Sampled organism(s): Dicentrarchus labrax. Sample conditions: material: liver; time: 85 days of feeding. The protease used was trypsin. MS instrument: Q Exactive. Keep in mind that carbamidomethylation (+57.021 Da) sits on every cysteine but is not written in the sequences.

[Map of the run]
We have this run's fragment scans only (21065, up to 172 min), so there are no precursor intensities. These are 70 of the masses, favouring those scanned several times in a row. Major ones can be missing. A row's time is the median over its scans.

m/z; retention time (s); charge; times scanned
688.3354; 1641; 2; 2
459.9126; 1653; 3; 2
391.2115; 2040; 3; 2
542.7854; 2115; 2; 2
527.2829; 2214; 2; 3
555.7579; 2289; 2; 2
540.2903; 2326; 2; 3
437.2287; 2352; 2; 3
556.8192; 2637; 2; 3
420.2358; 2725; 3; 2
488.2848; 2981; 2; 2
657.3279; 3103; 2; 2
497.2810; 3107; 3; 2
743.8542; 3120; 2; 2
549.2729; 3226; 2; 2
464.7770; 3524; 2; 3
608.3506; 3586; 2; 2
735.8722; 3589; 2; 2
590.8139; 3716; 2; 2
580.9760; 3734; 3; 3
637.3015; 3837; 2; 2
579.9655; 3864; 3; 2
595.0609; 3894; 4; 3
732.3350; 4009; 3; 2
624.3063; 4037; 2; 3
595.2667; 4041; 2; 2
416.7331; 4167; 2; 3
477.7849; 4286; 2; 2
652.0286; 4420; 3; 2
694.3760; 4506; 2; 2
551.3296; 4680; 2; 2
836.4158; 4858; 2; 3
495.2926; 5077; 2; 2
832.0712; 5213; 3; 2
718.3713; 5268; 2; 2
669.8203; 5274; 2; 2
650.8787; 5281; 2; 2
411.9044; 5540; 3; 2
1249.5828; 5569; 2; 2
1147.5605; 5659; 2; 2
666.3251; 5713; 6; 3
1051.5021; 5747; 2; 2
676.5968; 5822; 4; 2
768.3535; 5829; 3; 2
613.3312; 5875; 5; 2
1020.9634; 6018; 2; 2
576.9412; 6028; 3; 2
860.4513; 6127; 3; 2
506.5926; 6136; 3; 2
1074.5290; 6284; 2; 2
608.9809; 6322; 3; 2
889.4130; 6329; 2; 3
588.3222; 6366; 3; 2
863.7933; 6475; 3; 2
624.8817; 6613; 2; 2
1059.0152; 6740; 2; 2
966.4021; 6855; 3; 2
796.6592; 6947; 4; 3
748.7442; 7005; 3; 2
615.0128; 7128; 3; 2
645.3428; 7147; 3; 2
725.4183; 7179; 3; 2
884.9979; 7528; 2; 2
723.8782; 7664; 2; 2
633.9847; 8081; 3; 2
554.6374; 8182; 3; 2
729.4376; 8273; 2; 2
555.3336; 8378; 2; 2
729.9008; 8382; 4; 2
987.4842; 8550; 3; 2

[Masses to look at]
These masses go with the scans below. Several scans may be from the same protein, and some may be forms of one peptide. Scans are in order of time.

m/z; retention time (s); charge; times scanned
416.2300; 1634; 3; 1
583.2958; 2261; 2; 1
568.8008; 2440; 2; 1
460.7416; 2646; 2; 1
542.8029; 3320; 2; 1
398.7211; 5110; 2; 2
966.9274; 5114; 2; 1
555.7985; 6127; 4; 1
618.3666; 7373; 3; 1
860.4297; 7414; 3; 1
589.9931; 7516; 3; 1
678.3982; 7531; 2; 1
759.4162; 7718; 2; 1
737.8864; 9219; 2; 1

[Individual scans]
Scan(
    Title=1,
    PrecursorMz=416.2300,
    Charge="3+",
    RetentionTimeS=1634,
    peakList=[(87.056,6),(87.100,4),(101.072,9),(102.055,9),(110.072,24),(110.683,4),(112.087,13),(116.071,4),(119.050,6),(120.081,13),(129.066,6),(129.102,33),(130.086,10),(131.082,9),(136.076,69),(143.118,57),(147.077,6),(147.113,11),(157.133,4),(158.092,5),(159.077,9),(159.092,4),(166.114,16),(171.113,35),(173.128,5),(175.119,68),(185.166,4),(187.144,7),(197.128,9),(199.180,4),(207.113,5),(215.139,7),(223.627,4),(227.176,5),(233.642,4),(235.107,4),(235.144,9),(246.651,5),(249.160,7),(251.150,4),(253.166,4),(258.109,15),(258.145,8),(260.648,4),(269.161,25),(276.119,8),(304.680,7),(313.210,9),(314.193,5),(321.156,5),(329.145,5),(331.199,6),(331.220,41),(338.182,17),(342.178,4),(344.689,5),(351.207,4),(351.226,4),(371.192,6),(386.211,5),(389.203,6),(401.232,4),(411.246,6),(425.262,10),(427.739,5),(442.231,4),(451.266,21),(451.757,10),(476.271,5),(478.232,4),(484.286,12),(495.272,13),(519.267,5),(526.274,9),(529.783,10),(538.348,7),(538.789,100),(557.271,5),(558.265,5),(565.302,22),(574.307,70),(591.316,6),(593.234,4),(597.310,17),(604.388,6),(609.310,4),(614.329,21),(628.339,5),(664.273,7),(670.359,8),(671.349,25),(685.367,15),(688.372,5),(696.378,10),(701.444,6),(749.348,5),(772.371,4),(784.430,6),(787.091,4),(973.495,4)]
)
Peak annotations: [(102.055, "imm(E)"), (112.087, "imm(R-NH3)"), (131.082, "int AS-CO"), (143.118, "a2"), (158.092, "y1-NH3"), (159.077, "int AS"), (166.114, "y2^2+"), (171.113, "b2"), (175.119, "y1"), (187.144, "int TL-CO"), (197.128, "int TL-H2O"), (199.180, "int LL-CO"), (215.139, "int TL"), (223.627, "y3^2+"), (227.176, "int LL"), (258.109, "int SST-H2O"), (258.145, "b3"), (276.119, "int SST"), (313.210, "y2-H2O"), (314.193, "y2-NH3"), (331.220, "y2"), (344.689, "y5^2+"), (389.203, "int SSTL"), (401.232, "y6^2+"), (451.757, "y7^2+"), (495.272, "y8^2+"), (529.783, "y9-H2O^2+"), (538.789, "y9^2+"), (558.265, "y4-NH3"), (565.302, "y10-H2O^2+"), (574.307, "y10^2+"), (670.359, "y5-H2O"), (671.349, "y5-NH3"), (688.372, "y5"), (784.430, "y6-NH3")]
Candidate peptides:
1) VASSTLLEDRR - near certain, 99%
From: General vesicular transport factor p115 (uso1, A0A8C4F614)

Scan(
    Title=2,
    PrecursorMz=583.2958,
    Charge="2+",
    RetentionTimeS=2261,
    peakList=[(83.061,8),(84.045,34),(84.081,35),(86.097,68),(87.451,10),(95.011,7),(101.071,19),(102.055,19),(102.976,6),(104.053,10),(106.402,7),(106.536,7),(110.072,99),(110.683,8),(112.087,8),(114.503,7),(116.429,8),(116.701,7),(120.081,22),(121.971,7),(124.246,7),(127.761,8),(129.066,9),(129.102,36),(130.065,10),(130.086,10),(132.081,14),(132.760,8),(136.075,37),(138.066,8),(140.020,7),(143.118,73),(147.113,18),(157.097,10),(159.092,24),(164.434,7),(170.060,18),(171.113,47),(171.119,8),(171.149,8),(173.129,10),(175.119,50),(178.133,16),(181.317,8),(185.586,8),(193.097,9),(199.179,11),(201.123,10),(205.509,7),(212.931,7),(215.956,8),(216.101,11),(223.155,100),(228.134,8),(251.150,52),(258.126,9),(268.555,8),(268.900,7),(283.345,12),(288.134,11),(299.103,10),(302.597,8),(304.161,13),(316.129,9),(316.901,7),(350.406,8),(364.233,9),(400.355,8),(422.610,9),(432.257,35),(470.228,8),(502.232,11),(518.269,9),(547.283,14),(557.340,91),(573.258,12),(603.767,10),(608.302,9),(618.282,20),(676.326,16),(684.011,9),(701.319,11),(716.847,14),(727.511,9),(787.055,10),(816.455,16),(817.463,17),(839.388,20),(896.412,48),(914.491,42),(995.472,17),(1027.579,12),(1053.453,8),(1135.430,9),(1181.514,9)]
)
Peak annotations: [(84.045, "imm(E-H2O)"), (102.055, "imm(E)"), (112.087, "imm(R-NH3)"), (136.075, "imm(Y)"), (143.118, "a2"), (171.113, "b2"), (175.119, "y1"), (432.257, "y4"), (547.283, "y5"), (676.326, "y6"), (839.388, "y7"), (896.412, "y8"), (995.472, "y9")]
Candidate peptides:
1) AVVGYEDGTVR - near certain, 99%
From: Angio-associated migratory cell protein (A0A8C4FDR9)
Further peaks fit a co-eluting peptide: HIIEDPATLR (2+), giving b2 251.150, b3 364.233, y5 557.340, b5 608.302, y8 914.491, y9 1027.579

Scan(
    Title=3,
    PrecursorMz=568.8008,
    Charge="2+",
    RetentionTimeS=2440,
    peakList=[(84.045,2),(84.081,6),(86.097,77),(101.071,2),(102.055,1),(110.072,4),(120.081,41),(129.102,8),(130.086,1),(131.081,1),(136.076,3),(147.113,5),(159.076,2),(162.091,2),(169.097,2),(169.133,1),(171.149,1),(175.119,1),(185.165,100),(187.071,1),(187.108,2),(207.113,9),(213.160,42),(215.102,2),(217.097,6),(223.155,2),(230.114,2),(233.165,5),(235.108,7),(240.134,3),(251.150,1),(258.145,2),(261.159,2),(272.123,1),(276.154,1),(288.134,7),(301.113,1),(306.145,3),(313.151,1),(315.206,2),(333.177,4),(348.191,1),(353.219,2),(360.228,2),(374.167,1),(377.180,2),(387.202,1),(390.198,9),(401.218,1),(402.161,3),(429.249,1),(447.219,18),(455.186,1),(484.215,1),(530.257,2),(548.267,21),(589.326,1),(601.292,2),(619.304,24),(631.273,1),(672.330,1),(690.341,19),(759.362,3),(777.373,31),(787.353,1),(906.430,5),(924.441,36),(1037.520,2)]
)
Peak annotations: [(84.045, "imm(E-H2O)"), (84.081, "imm(K-NH3)"), (86.097, "imm(L/I)"), (102.055, "imm(E)"), (120.081, "imm(F)"), (129.102, "y1-H2O"), (130.086, "y1-NH3"), (131.081, "int SA-CO"), (147.113, "y1"), (159.076, "int SA"), (185.165, "a2"), (187.071, "int GE"), (207.113, "int FS-CO"), (213.160, "b2"), (217.097, "int FS-H2O"), (230.114, "int SAA"), (233.165, "int IF-CO"), (235.108, "int FS"), (258.145, "y2-H2O"), (261.159, "int IF"), (276.154, "y2"), (288.134, "int FSA-H2O"), (301.113, "int GGGE"), (306.145, "int FSA"), (333.177, "y3"), (348.191, "int IFS"), (360.228, "b3"), (377.180, "int FSAA"), (390.198, "y4"), (429.249, "b4-H2O"), (447.219, "y5"), (530.257, "y6-H2O"), (548.267, "y6"), (601.292, "y7-H2O"), (619.304, "y7"), (672.330, "y8-H2O"), (690.341, "y8"), (759.362, "y9-H2O"), (777.373, "y9"), (906.430, "y10-H2O"), (924.441, "y10"), (1037.520, "y11")]
Candidate peptides:
1) VIFSAATGGGEK - near certain, 99%
From: C1q domain-containing protein (LOC127363984, A0A8P4FZY9)

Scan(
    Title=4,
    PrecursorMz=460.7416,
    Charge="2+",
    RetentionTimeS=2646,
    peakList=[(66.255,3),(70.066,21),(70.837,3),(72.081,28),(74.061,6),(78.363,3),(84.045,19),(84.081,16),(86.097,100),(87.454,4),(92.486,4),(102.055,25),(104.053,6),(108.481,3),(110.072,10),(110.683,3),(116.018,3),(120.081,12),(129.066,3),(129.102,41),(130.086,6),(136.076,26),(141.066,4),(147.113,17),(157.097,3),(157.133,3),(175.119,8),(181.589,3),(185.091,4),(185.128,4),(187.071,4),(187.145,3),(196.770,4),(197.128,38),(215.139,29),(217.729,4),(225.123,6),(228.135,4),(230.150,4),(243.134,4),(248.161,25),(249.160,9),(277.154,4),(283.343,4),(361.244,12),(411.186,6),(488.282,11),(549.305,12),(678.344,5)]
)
Peak annotations: [(74.061, "imm(T)"), (84.045, "imm(E-H2O)"), (84.081, "imm(K-NH3)"), (86.097, "imm(L/I)"), (102.055, "a1"), (104.053, "imm(M)"), (129.102, "y1-H2O"), (130.086, "y1-NH3"), (147.113, "y1"), (187.071, "int EG"), (215.139, "a2"), (225.123, "b2-H2O"), (230.150, "y2-H2O"), (243.134, "b2"), (248.161, "y2"), (361.244, "y3"), (411.186, "b4-H2O"), (549.305, "y5"), (678.344, "y6")]
Candidate peptides:
1) ELEGMITK - near certain, 99%
From: General vesicular transport factor p115 (uso1, A0A8C4F614)

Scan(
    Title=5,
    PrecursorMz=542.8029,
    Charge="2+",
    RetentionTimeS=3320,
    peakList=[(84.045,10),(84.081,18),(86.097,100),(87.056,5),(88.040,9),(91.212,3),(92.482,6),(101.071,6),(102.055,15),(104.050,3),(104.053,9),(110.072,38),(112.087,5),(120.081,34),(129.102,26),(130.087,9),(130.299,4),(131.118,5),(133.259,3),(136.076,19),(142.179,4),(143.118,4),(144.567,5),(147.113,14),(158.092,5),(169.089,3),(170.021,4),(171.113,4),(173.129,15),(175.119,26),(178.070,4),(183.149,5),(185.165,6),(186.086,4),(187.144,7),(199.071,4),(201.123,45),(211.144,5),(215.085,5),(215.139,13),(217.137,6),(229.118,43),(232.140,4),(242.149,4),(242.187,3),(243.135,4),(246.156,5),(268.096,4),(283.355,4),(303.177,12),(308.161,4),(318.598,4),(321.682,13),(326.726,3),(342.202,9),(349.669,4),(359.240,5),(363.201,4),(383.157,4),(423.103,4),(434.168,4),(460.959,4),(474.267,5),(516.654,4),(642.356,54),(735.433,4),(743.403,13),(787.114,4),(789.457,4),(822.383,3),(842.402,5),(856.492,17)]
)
Peak annotations: [(84.045, "imm(E-H2O)"), (86.097, "imm(L/I)"), (101.071, "imm(Q)"), (102.055, "imm(E)"), (112.087, "imm(R-NH3)"), (158.092, "y1-NH3"), (175.119, "y1"), (183.149, "int PL-CO"), (187.144, "int LT-CO"), (201.123, "a2"), (211.144, "int PL"), (215.139, "int LT"), (229.118, "b2"), (243.135, "int EL"), (303.177, "y2"), (321.682, "y5^2+"), (342.202, "b3"), (363.201, "y6-H2O^2+"), (642.356, "y5"), (743.403, "y6"), (856.492, "y7")]
Candidate peptides:
1) VELTPLEQR - near certain, 98%
From: Coiled-coil domain containing 90B (ccdc90b, A0A8C4E2U2)

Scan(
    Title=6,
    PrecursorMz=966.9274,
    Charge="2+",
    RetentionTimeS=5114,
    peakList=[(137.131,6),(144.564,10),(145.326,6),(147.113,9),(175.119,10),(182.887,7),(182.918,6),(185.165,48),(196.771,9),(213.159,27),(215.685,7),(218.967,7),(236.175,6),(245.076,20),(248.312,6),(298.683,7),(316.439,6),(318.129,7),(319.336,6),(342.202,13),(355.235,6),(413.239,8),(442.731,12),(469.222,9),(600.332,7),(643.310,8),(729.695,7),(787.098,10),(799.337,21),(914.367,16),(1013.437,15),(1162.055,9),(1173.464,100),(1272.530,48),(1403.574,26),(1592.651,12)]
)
Peak annotations: no ion series assigned
Candidate peptides: unknown

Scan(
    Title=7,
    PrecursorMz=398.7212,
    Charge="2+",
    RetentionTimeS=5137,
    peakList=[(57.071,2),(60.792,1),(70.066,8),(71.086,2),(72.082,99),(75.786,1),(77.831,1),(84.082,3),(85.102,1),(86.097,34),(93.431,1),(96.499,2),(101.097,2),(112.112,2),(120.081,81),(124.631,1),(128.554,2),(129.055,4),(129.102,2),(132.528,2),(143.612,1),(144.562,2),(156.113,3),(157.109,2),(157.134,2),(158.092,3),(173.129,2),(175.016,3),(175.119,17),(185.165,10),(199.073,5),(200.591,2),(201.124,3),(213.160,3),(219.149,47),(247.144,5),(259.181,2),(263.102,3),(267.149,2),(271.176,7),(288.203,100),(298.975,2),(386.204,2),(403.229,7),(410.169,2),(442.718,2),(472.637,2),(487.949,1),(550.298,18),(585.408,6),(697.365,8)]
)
Peak annotations: [(70.066, "imm(P)"), (86.097, "imm(L/I)"), (157.109, "y1-H2O"), (158.092, "y1-NH3"), (175.119, "y1"), (271.176, "y2-NH3"), (288.203, "y2"), (386.204, "y3-NH3"), (403.229, "y3")]
Candidate peptides:
1) GAPPADLR - long shot, 30%
2) anything else - likely, 70%
From: Myb-binding protein 1A (mybbp1a, A0A8C4F9M5), if the peptide is right

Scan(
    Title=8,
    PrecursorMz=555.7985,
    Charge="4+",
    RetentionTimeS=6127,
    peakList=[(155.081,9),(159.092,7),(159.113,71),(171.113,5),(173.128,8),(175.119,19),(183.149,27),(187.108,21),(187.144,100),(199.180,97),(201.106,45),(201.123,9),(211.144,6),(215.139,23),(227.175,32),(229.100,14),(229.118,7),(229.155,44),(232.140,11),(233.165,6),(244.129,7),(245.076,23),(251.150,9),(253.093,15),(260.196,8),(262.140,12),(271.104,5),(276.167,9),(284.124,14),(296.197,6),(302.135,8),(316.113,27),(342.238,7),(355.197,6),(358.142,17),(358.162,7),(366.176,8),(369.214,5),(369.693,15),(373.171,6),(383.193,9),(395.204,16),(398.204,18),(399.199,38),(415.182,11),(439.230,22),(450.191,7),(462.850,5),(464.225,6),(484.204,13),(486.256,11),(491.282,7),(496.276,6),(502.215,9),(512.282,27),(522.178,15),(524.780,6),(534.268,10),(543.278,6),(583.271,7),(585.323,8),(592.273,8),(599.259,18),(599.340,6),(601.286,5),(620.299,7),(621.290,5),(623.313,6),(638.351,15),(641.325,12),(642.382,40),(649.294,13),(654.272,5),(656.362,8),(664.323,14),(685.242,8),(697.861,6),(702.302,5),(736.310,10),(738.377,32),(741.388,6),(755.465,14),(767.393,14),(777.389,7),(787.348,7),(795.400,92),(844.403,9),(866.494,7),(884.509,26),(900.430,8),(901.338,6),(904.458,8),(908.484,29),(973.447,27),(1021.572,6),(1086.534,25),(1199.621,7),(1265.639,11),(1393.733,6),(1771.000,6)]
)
Peak annotations: [(199.180, "a2"), (227.175, "b2"), (244.129, "y2-H2O"), (262.140, "y2"), (284.124, "int GPE"), (296.197, "b3-H2O"), (302.135, "int SVD"), (316.113, "int DEA"), (358.162, "int DEL"), (366.176, "int LHD"), (369.693, "y6^2+"), (373.171, "int KDE"), (398.204, "y7^2+"), (399.199, "y3"), (415.182, "int VDEA"), (486.256, "int KDEL"), (512.282, "y4"), (592.273, "int PELHD"), (623.313, "y5-H2O"), (641.325, "y5"), (738.377, "y6"), (777.389, "y7-H2O"), (795.400, "y7"), (904.458, "y16^2+"), (908.484, "y8"), (1021.572, "y9"), (1199.621, "b11"), (1265.639, "y11"), (1393.733, "y12")]
Candidate peptides:
1) LLSVDEAVKDELIGPELHDK - near certain, 99%
From: Plectin (A0A8C4ESC3)

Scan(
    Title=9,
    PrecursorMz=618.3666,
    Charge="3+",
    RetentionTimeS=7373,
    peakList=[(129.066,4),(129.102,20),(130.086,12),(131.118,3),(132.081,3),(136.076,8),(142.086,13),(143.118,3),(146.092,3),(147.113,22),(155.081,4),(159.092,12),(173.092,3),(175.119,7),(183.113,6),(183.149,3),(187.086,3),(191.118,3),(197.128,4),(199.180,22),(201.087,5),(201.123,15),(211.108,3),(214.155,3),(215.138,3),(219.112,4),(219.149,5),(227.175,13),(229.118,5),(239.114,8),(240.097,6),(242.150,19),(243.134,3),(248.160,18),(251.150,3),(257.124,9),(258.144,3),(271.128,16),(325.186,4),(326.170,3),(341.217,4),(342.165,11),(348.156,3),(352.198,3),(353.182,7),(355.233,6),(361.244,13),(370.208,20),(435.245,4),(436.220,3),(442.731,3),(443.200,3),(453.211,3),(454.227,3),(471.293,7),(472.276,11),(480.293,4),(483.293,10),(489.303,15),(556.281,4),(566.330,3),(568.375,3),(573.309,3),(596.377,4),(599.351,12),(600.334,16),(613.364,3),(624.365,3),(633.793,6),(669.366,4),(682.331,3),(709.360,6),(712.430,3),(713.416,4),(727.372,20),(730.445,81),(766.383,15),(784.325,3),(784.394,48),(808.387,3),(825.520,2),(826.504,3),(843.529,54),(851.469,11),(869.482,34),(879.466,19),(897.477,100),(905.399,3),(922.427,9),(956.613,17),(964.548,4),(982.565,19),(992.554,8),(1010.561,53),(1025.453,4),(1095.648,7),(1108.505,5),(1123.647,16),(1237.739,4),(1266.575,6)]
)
Peak annotations: [(129.102, "y1-H2O"), (130.086, "y1-NH3"), (147.113, "y1"), (197.128, "int LT-H2O"), (199.180, "int LL-CO"), (201.123, "a2"), (211.108, "b2-H2O"), (214.155, "int LQ-CO"), (215.138, "int LT"), (227.175, "int LL"), (229.118, "b2"), (242.150, "int LQ"), (248.160, "y2"), (257.124, "int QQ"), (355.233, "int LLQ"), (361.244, "y3"), (370.208, "int LQQ"), (443.200, "int RNDG"), (471.293, "y4-H2O"), (472.276, "y4-NH3"), (480.293, "b4-H2O"), (483.293, "int LLQQ"), (489.303, "y4"), (599.351, "y5-H2O"), (600.334, "y5-NH3"), (709.360, "b6-H2O"), (712.430, "y6-H2O"), (713.416, "y6-NH3"), (727.372, "b6"), (730.445, "y6"), (766.383, "b7-H2O"), (784.394, "b7"), (825.520, "y7-H2O"), (826.504, "y7-NH3"), (843.529, "y7"), (869.482, "a8"), (879.466, "b8-H2O"), (897.477, "b8"), (956.613, "y8"), (982.565, "a9"), (992.554, "b9-H2O"), (1010.561, "b9"), (1095.648, "a10"), (1123.647, "b10")]
Candidate peptides:
1) EVIRNDGLLLLQQLTK - near certain, 99%
From: General vesicular transport factor p115 (uso1, A0A8C4F614)

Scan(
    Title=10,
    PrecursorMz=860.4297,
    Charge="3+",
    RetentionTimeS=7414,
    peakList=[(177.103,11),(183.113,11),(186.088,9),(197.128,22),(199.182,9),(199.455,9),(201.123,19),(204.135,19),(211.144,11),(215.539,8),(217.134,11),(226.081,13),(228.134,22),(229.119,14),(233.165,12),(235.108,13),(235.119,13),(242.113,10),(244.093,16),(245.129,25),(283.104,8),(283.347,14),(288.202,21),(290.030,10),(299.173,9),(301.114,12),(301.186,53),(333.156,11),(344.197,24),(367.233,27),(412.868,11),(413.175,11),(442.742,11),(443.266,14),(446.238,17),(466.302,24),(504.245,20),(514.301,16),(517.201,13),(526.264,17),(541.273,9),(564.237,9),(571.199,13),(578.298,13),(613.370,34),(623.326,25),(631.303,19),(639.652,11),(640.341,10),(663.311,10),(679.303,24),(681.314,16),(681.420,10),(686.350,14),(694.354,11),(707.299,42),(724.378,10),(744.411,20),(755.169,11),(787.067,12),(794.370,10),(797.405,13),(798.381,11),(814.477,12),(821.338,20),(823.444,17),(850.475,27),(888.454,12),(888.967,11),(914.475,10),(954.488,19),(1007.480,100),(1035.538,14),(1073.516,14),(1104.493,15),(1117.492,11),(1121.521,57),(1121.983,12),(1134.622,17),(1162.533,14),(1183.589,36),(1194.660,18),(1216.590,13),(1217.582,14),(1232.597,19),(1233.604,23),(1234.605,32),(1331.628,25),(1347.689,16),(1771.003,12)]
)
Peak annotations: [(204.135, "y2"), (217.134, "a2"), (245.129, "b2"), (283.104, "int GNE-H2O"), (301.114, "int GNE"), (301.186, "y3"), (344.197, "b3"), (367.233, "int PVVA"), (443.266, "b4"), (466.302, "int PVVAV"), (504.245, "y9^2+"), (514.301, "b5"), (613.370, "b6"), (707.299, "int PEDDLH"), (744.411, "b7"), (914.475, "b9-H2O"), (1007.480, "y9"), (1104.493, "y10-NH3"), (1121.521, "y10"), (1217.582, "y11-NH3"), (1232.597, "b12"), (1233.604, "b12 13C"), (1234.605, "y11"), (1347.689, "y12")]
Candidate peptides:
1) FPVVAVMSTGNELLNPEDDLHPGK - near certain, 99%
From: Gephyrin (A0A8C4EKL2)

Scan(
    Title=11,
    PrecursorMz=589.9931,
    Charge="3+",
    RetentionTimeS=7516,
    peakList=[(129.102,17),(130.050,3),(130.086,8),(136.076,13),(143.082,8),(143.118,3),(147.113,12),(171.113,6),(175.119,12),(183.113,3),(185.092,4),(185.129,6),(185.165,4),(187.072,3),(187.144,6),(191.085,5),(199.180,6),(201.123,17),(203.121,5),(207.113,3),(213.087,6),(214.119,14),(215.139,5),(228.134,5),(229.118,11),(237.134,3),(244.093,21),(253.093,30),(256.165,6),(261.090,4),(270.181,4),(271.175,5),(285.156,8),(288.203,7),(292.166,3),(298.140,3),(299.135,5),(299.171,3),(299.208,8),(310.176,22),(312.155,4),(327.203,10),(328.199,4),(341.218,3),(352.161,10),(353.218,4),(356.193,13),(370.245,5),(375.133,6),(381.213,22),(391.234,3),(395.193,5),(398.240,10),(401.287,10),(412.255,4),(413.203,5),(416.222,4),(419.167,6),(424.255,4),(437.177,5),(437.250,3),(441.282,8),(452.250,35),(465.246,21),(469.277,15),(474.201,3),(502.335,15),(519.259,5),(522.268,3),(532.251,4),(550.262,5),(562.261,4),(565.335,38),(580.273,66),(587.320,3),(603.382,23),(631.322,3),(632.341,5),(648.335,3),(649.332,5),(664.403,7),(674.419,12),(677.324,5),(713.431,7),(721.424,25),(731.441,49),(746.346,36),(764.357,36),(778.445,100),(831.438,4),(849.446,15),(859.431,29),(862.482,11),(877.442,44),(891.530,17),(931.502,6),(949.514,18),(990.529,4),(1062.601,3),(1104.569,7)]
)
Peak annotations: [(129.102, "y1-H2O"), (130.086, "y1-NH3"), (136.076, "imm(Y)"), (143.082, "int AA"), (143.118, "int LG-CO"), (147.113, "y1"), (171.113, "int LG"), (185.092, "int PS"), (185.129, "int IA"), (201.123, "a2"), (213.087, "int DP"), (214.119, "int GGV"), (228.134, "int LGG"), (229.118, "b2"), (237.134, "int VH"), (253.093, "int HD"), (256.165, "int IAA"), (270.181, "int GVI"), (292.166, "y2-H2O"), (310.176, "y2"), (327.203, "int LGGV"), (341.218, "int LLGG"), (352.161, "int VHD"), (381.213, "y3"), (413.203, "int DPSL"), (437.177, "int HDPS"), (437.250, "a4"), (452.250, "y4"), (465.246, "b4"), (562.261, "b5-H2O"), (565.335, "y5"), (580.273, "b5"), (649.332, "a6"), (664.403, "y6"), (677.324, "b6"), (721.424, "y7"), (746.346, "b7-H2O"), (764.357, "b7"), (778.445, "y8"), (849.446, "a8"), (859.431, "b8-H2O"), (877.442, "b8"), (891.530, "y9"), (990.529, "b9"), (1104.569, "b11")]
Candidate peptides:
1) DLVHDPSLLGGVIAAYK - near certain, 99%
From: Gephyrin (A0A8C4EKL2)

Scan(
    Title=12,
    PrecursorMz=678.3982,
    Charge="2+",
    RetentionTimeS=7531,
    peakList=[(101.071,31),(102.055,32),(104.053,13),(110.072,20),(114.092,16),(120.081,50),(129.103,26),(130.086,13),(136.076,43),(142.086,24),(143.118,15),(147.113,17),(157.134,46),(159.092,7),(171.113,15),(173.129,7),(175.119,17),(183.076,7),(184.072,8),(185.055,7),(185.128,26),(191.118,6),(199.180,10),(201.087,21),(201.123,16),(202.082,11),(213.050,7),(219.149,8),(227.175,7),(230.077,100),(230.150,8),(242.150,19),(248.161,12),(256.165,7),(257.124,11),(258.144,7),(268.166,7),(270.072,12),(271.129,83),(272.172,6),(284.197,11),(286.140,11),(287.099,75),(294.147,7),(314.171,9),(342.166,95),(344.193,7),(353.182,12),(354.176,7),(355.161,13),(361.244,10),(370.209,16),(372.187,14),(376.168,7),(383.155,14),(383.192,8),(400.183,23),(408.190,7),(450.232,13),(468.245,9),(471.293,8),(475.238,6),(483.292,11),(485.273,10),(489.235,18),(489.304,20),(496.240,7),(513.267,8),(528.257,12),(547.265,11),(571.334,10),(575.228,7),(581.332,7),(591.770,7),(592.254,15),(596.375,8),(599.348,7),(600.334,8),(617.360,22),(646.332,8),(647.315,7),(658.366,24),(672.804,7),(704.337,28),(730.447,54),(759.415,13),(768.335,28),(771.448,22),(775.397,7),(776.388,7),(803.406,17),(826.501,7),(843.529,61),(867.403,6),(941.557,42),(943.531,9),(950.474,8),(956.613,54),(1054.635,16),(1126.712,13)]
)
Compared with scan 9, the neutral mass is about 497.30 Da lighter. Recurring here: that scan's y1, y2, y3, y4, y6, y7 and y8. Moved by the same mass: that scan's b6 to 230.077 (b2 here), b7 to 287.099 (b3 here), b8 to 400.183 (b4 here), b9 to 513.267 (b5 here).
Peak annotations: [(101.071, "imm(Q)"), (129.103, "y1-H2O"), (130.086, "y1-NH3"), (147.113, "y1"), (202.082, "a2"), (213.050, "b2-NH3"), (230.077, "b2"), (230.150, "y2-H2O"), (248.161, "y2"), (270.072, "b3-NH3"), (284.197, "int GLL"), (286.140, "int DGL"), (287.099, "b3"), (361.244, "y3"), (370.209, "int LQQ"), (372.187, "a4"), (383.155, "b4-NH3"), (400.183, "b4"), (471.293, "y4-H2O"), (483.292, "int LLQQ"), (485.273, "a5"), (489.304, "y4"), (496.240, "b5-NH3"), (513.267, "b5"), (599.348, "y5-H2O"), (600.334, "y5-NH3"), (617.360, "y5"), (730.447, "y6"), (826.501, "y7-NH3"), (843.529, "y7"), (956.613, "y8"), (1126.712, "y10")]
Candidate peptides:
1) NDGLLLLQQLTK - near certain, 99%
From: General vesicular transport factor p115 (uso1, A0A8C4F614)

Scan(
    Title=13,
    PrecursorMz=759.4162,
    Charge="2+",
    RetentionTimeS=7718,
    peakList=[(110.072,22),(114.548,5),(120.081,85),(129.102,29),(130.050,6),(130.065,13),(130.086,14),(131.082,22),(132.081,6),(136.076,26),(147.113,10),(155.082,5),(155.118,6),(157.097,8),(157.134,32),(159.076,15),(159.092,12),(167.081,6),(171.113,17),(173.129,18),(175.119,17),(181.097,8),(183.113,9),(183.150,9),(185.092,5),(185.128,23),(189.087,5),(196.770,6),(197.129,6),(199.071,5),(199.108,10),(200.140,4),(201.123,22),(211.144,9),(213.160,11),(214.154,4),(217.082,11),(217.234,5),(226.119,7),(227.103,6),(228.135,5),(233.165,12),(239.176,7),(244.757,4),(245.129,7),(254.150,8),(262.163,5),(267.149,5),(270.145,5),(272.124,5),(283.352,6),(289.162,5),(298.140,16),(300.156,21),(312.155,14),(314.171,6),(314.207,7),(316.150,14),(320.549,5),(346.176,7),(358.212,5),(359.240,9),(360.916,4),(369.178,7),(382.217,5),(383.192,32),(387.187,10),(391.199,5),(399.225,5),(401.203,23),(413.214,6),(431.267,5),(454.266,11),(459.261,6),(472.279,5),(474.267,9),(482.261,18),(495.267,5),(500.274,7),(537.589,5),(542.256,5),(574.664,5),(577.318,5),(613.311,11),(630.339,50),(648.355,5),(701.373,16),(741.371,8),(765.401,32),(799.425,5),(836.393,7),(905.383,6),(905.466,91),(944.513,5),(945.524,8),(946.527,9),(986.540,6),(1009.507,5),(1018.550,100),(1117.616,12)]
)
Peak annotations: [(120.081, "imm(F)"), (157.134, "a2"), (173.129, "int TV-CO"), (175.119, "y1"), (183.113, "int TV-H2O"), (183.150, "int PL-CO"), (185.128, "b2"), (189.087, "int DT-CO"), (199.071, "int DT-H2O"), (201.123, "int TV"), (211.144, "int PL"), (213.160, "int VL"), (217.082, "int DT"), (226.119, "int GAP"), (289.162, "y2"), (298.140, "int DTV-H2O"), (300.156, "b3"), (314.207, "int TVL"), (316.150, "int DTV"), (383.192, "b4-H2O"), (401.203, "b4"), (472.279, "a5"), (482.261, "b5-H2O"), (500.274, "b5"), (613.311, "y5-NH3"), (630.339, "y5"), (701.373, "y6"), (741.371, "y7-NH3"), (905.466, "y8"), (1018.550, "y9"), (1117.616, "y10")]
Candidate peptides:
1) ALDTVLFGAPLMNR - very likely, 90%
From: Stromal interaction molecule 1a (stim1a, A0A8C4FDQ6)

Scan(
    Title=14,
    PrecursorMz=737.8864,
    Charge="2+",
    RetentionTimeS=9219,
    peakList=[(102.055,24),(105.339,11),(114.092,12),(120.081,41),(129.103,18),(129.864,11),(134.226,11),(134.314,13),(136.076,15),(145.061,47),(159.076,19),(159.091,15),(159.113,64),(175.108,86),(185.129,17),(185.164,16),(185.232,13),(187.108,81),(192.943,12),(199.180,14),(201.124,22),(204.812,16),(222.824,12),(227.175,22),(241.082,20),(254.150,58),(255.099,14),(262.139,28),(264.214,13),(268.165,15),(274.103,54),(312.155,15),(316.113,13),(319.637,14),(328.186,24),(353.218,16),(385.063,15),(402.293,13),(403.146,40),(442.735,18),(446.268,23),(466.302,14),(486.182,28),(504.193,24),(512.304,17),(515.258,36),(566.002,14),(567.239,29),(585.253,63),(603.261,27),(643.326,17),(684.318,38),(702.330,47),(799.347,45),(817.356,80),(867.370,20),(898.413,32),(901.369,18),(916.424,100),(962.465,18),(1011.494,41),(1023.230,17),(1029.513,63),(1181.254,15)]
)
Peak annotations: [(102.055, "imm(E)"), (145.061, "b2"), (159.076, "int AS"), (159.113, "int SV-CO"), (175.108, "y2"), (185.129, "int LA"), (187.108, "int SV"), (199.180, "int IL-CO"), (201.124, "int TV"), (227.175, "int IL"), (262.139, "y3"), (274.103, "b3"), (316.113, "int GEE"), (328.186, "int DVI"), (403.146, "b4"), (486.182, "b5-H2O"), (504.193, "b5"), (585.253, "b6-H2O"), (603.261, "b6"), (684.318, "b7-H2O"), (702.330, "b7"), (799.347, "b8-H2O"), (817.356, "b8"), (898.413, "b9-H2O"), (916.424, "b9"), (1011.494, "b10-H2O"), (1029.513, "b10")]
Candidate peptides:
1) SGEETVVDVILASVG - near certain, 99%
From: Coatomer subunit gamma (copg2, A0A8C4I4I6)

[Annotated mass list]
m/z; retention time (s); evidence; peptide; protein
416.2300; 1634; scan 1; VASSTLLEDRR; uso1
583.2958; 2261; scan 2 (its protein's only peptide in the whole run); AVVGYEDGTVR; Angio-associated migratory cell protein (A0A8C4FDR9) (rests on one peptide)
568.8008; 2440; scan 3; VIFSAATGGGEK; C1q domain-containing protein (A0A8P4FZY9)
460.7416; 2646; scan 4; ELEGMITK; uso1
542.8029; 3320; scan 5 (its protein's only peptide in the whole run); VELTPLEQR; ccdc90b (rests on one peptide)
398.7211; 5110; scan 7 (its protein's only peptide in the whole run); GAPPADLR (only a guess); mybbp1a, if the peptide is right (rests on one peptide)
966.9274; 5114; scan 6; unassigned; -
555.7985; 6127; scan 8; LLSVDEAVKDELIGPELHDK; Plectin (A0A8C4ESC3)
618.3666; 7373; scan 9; EVIRNDGLLLLQQLTK; uso1
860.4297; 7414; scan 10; FPVVAVMSTGNELLNPEDDLHPGK; Gephyrin (A0A8C4EKL2)
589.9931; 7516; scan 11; DLVHDPSLLGGVIAAYK; Gephyrin (A0A8C4EKL2)
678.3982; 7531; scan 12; NDGLLLLQQLTK; uso1
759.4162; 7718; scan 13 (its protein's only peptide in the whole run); ALDTVLFGAPLMNR; stim1a (rests on one peptide)
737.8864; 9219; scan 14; SGEETVVDVILASVG; copg2

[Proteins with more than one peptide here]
- Scans 1, 4, 9 and 12: 4 peptides of General vesicular transport factor p115 (uso1, A0A8C4F614). These scans cover residues 30-40, 205-220 and 642-649 of its 972 residues.
- Scans 10 and 11: 2 peptides of Gephyrin (A0A8C4EKL2). These scans cover residues 41-57 and 569-592 of its 840 residues.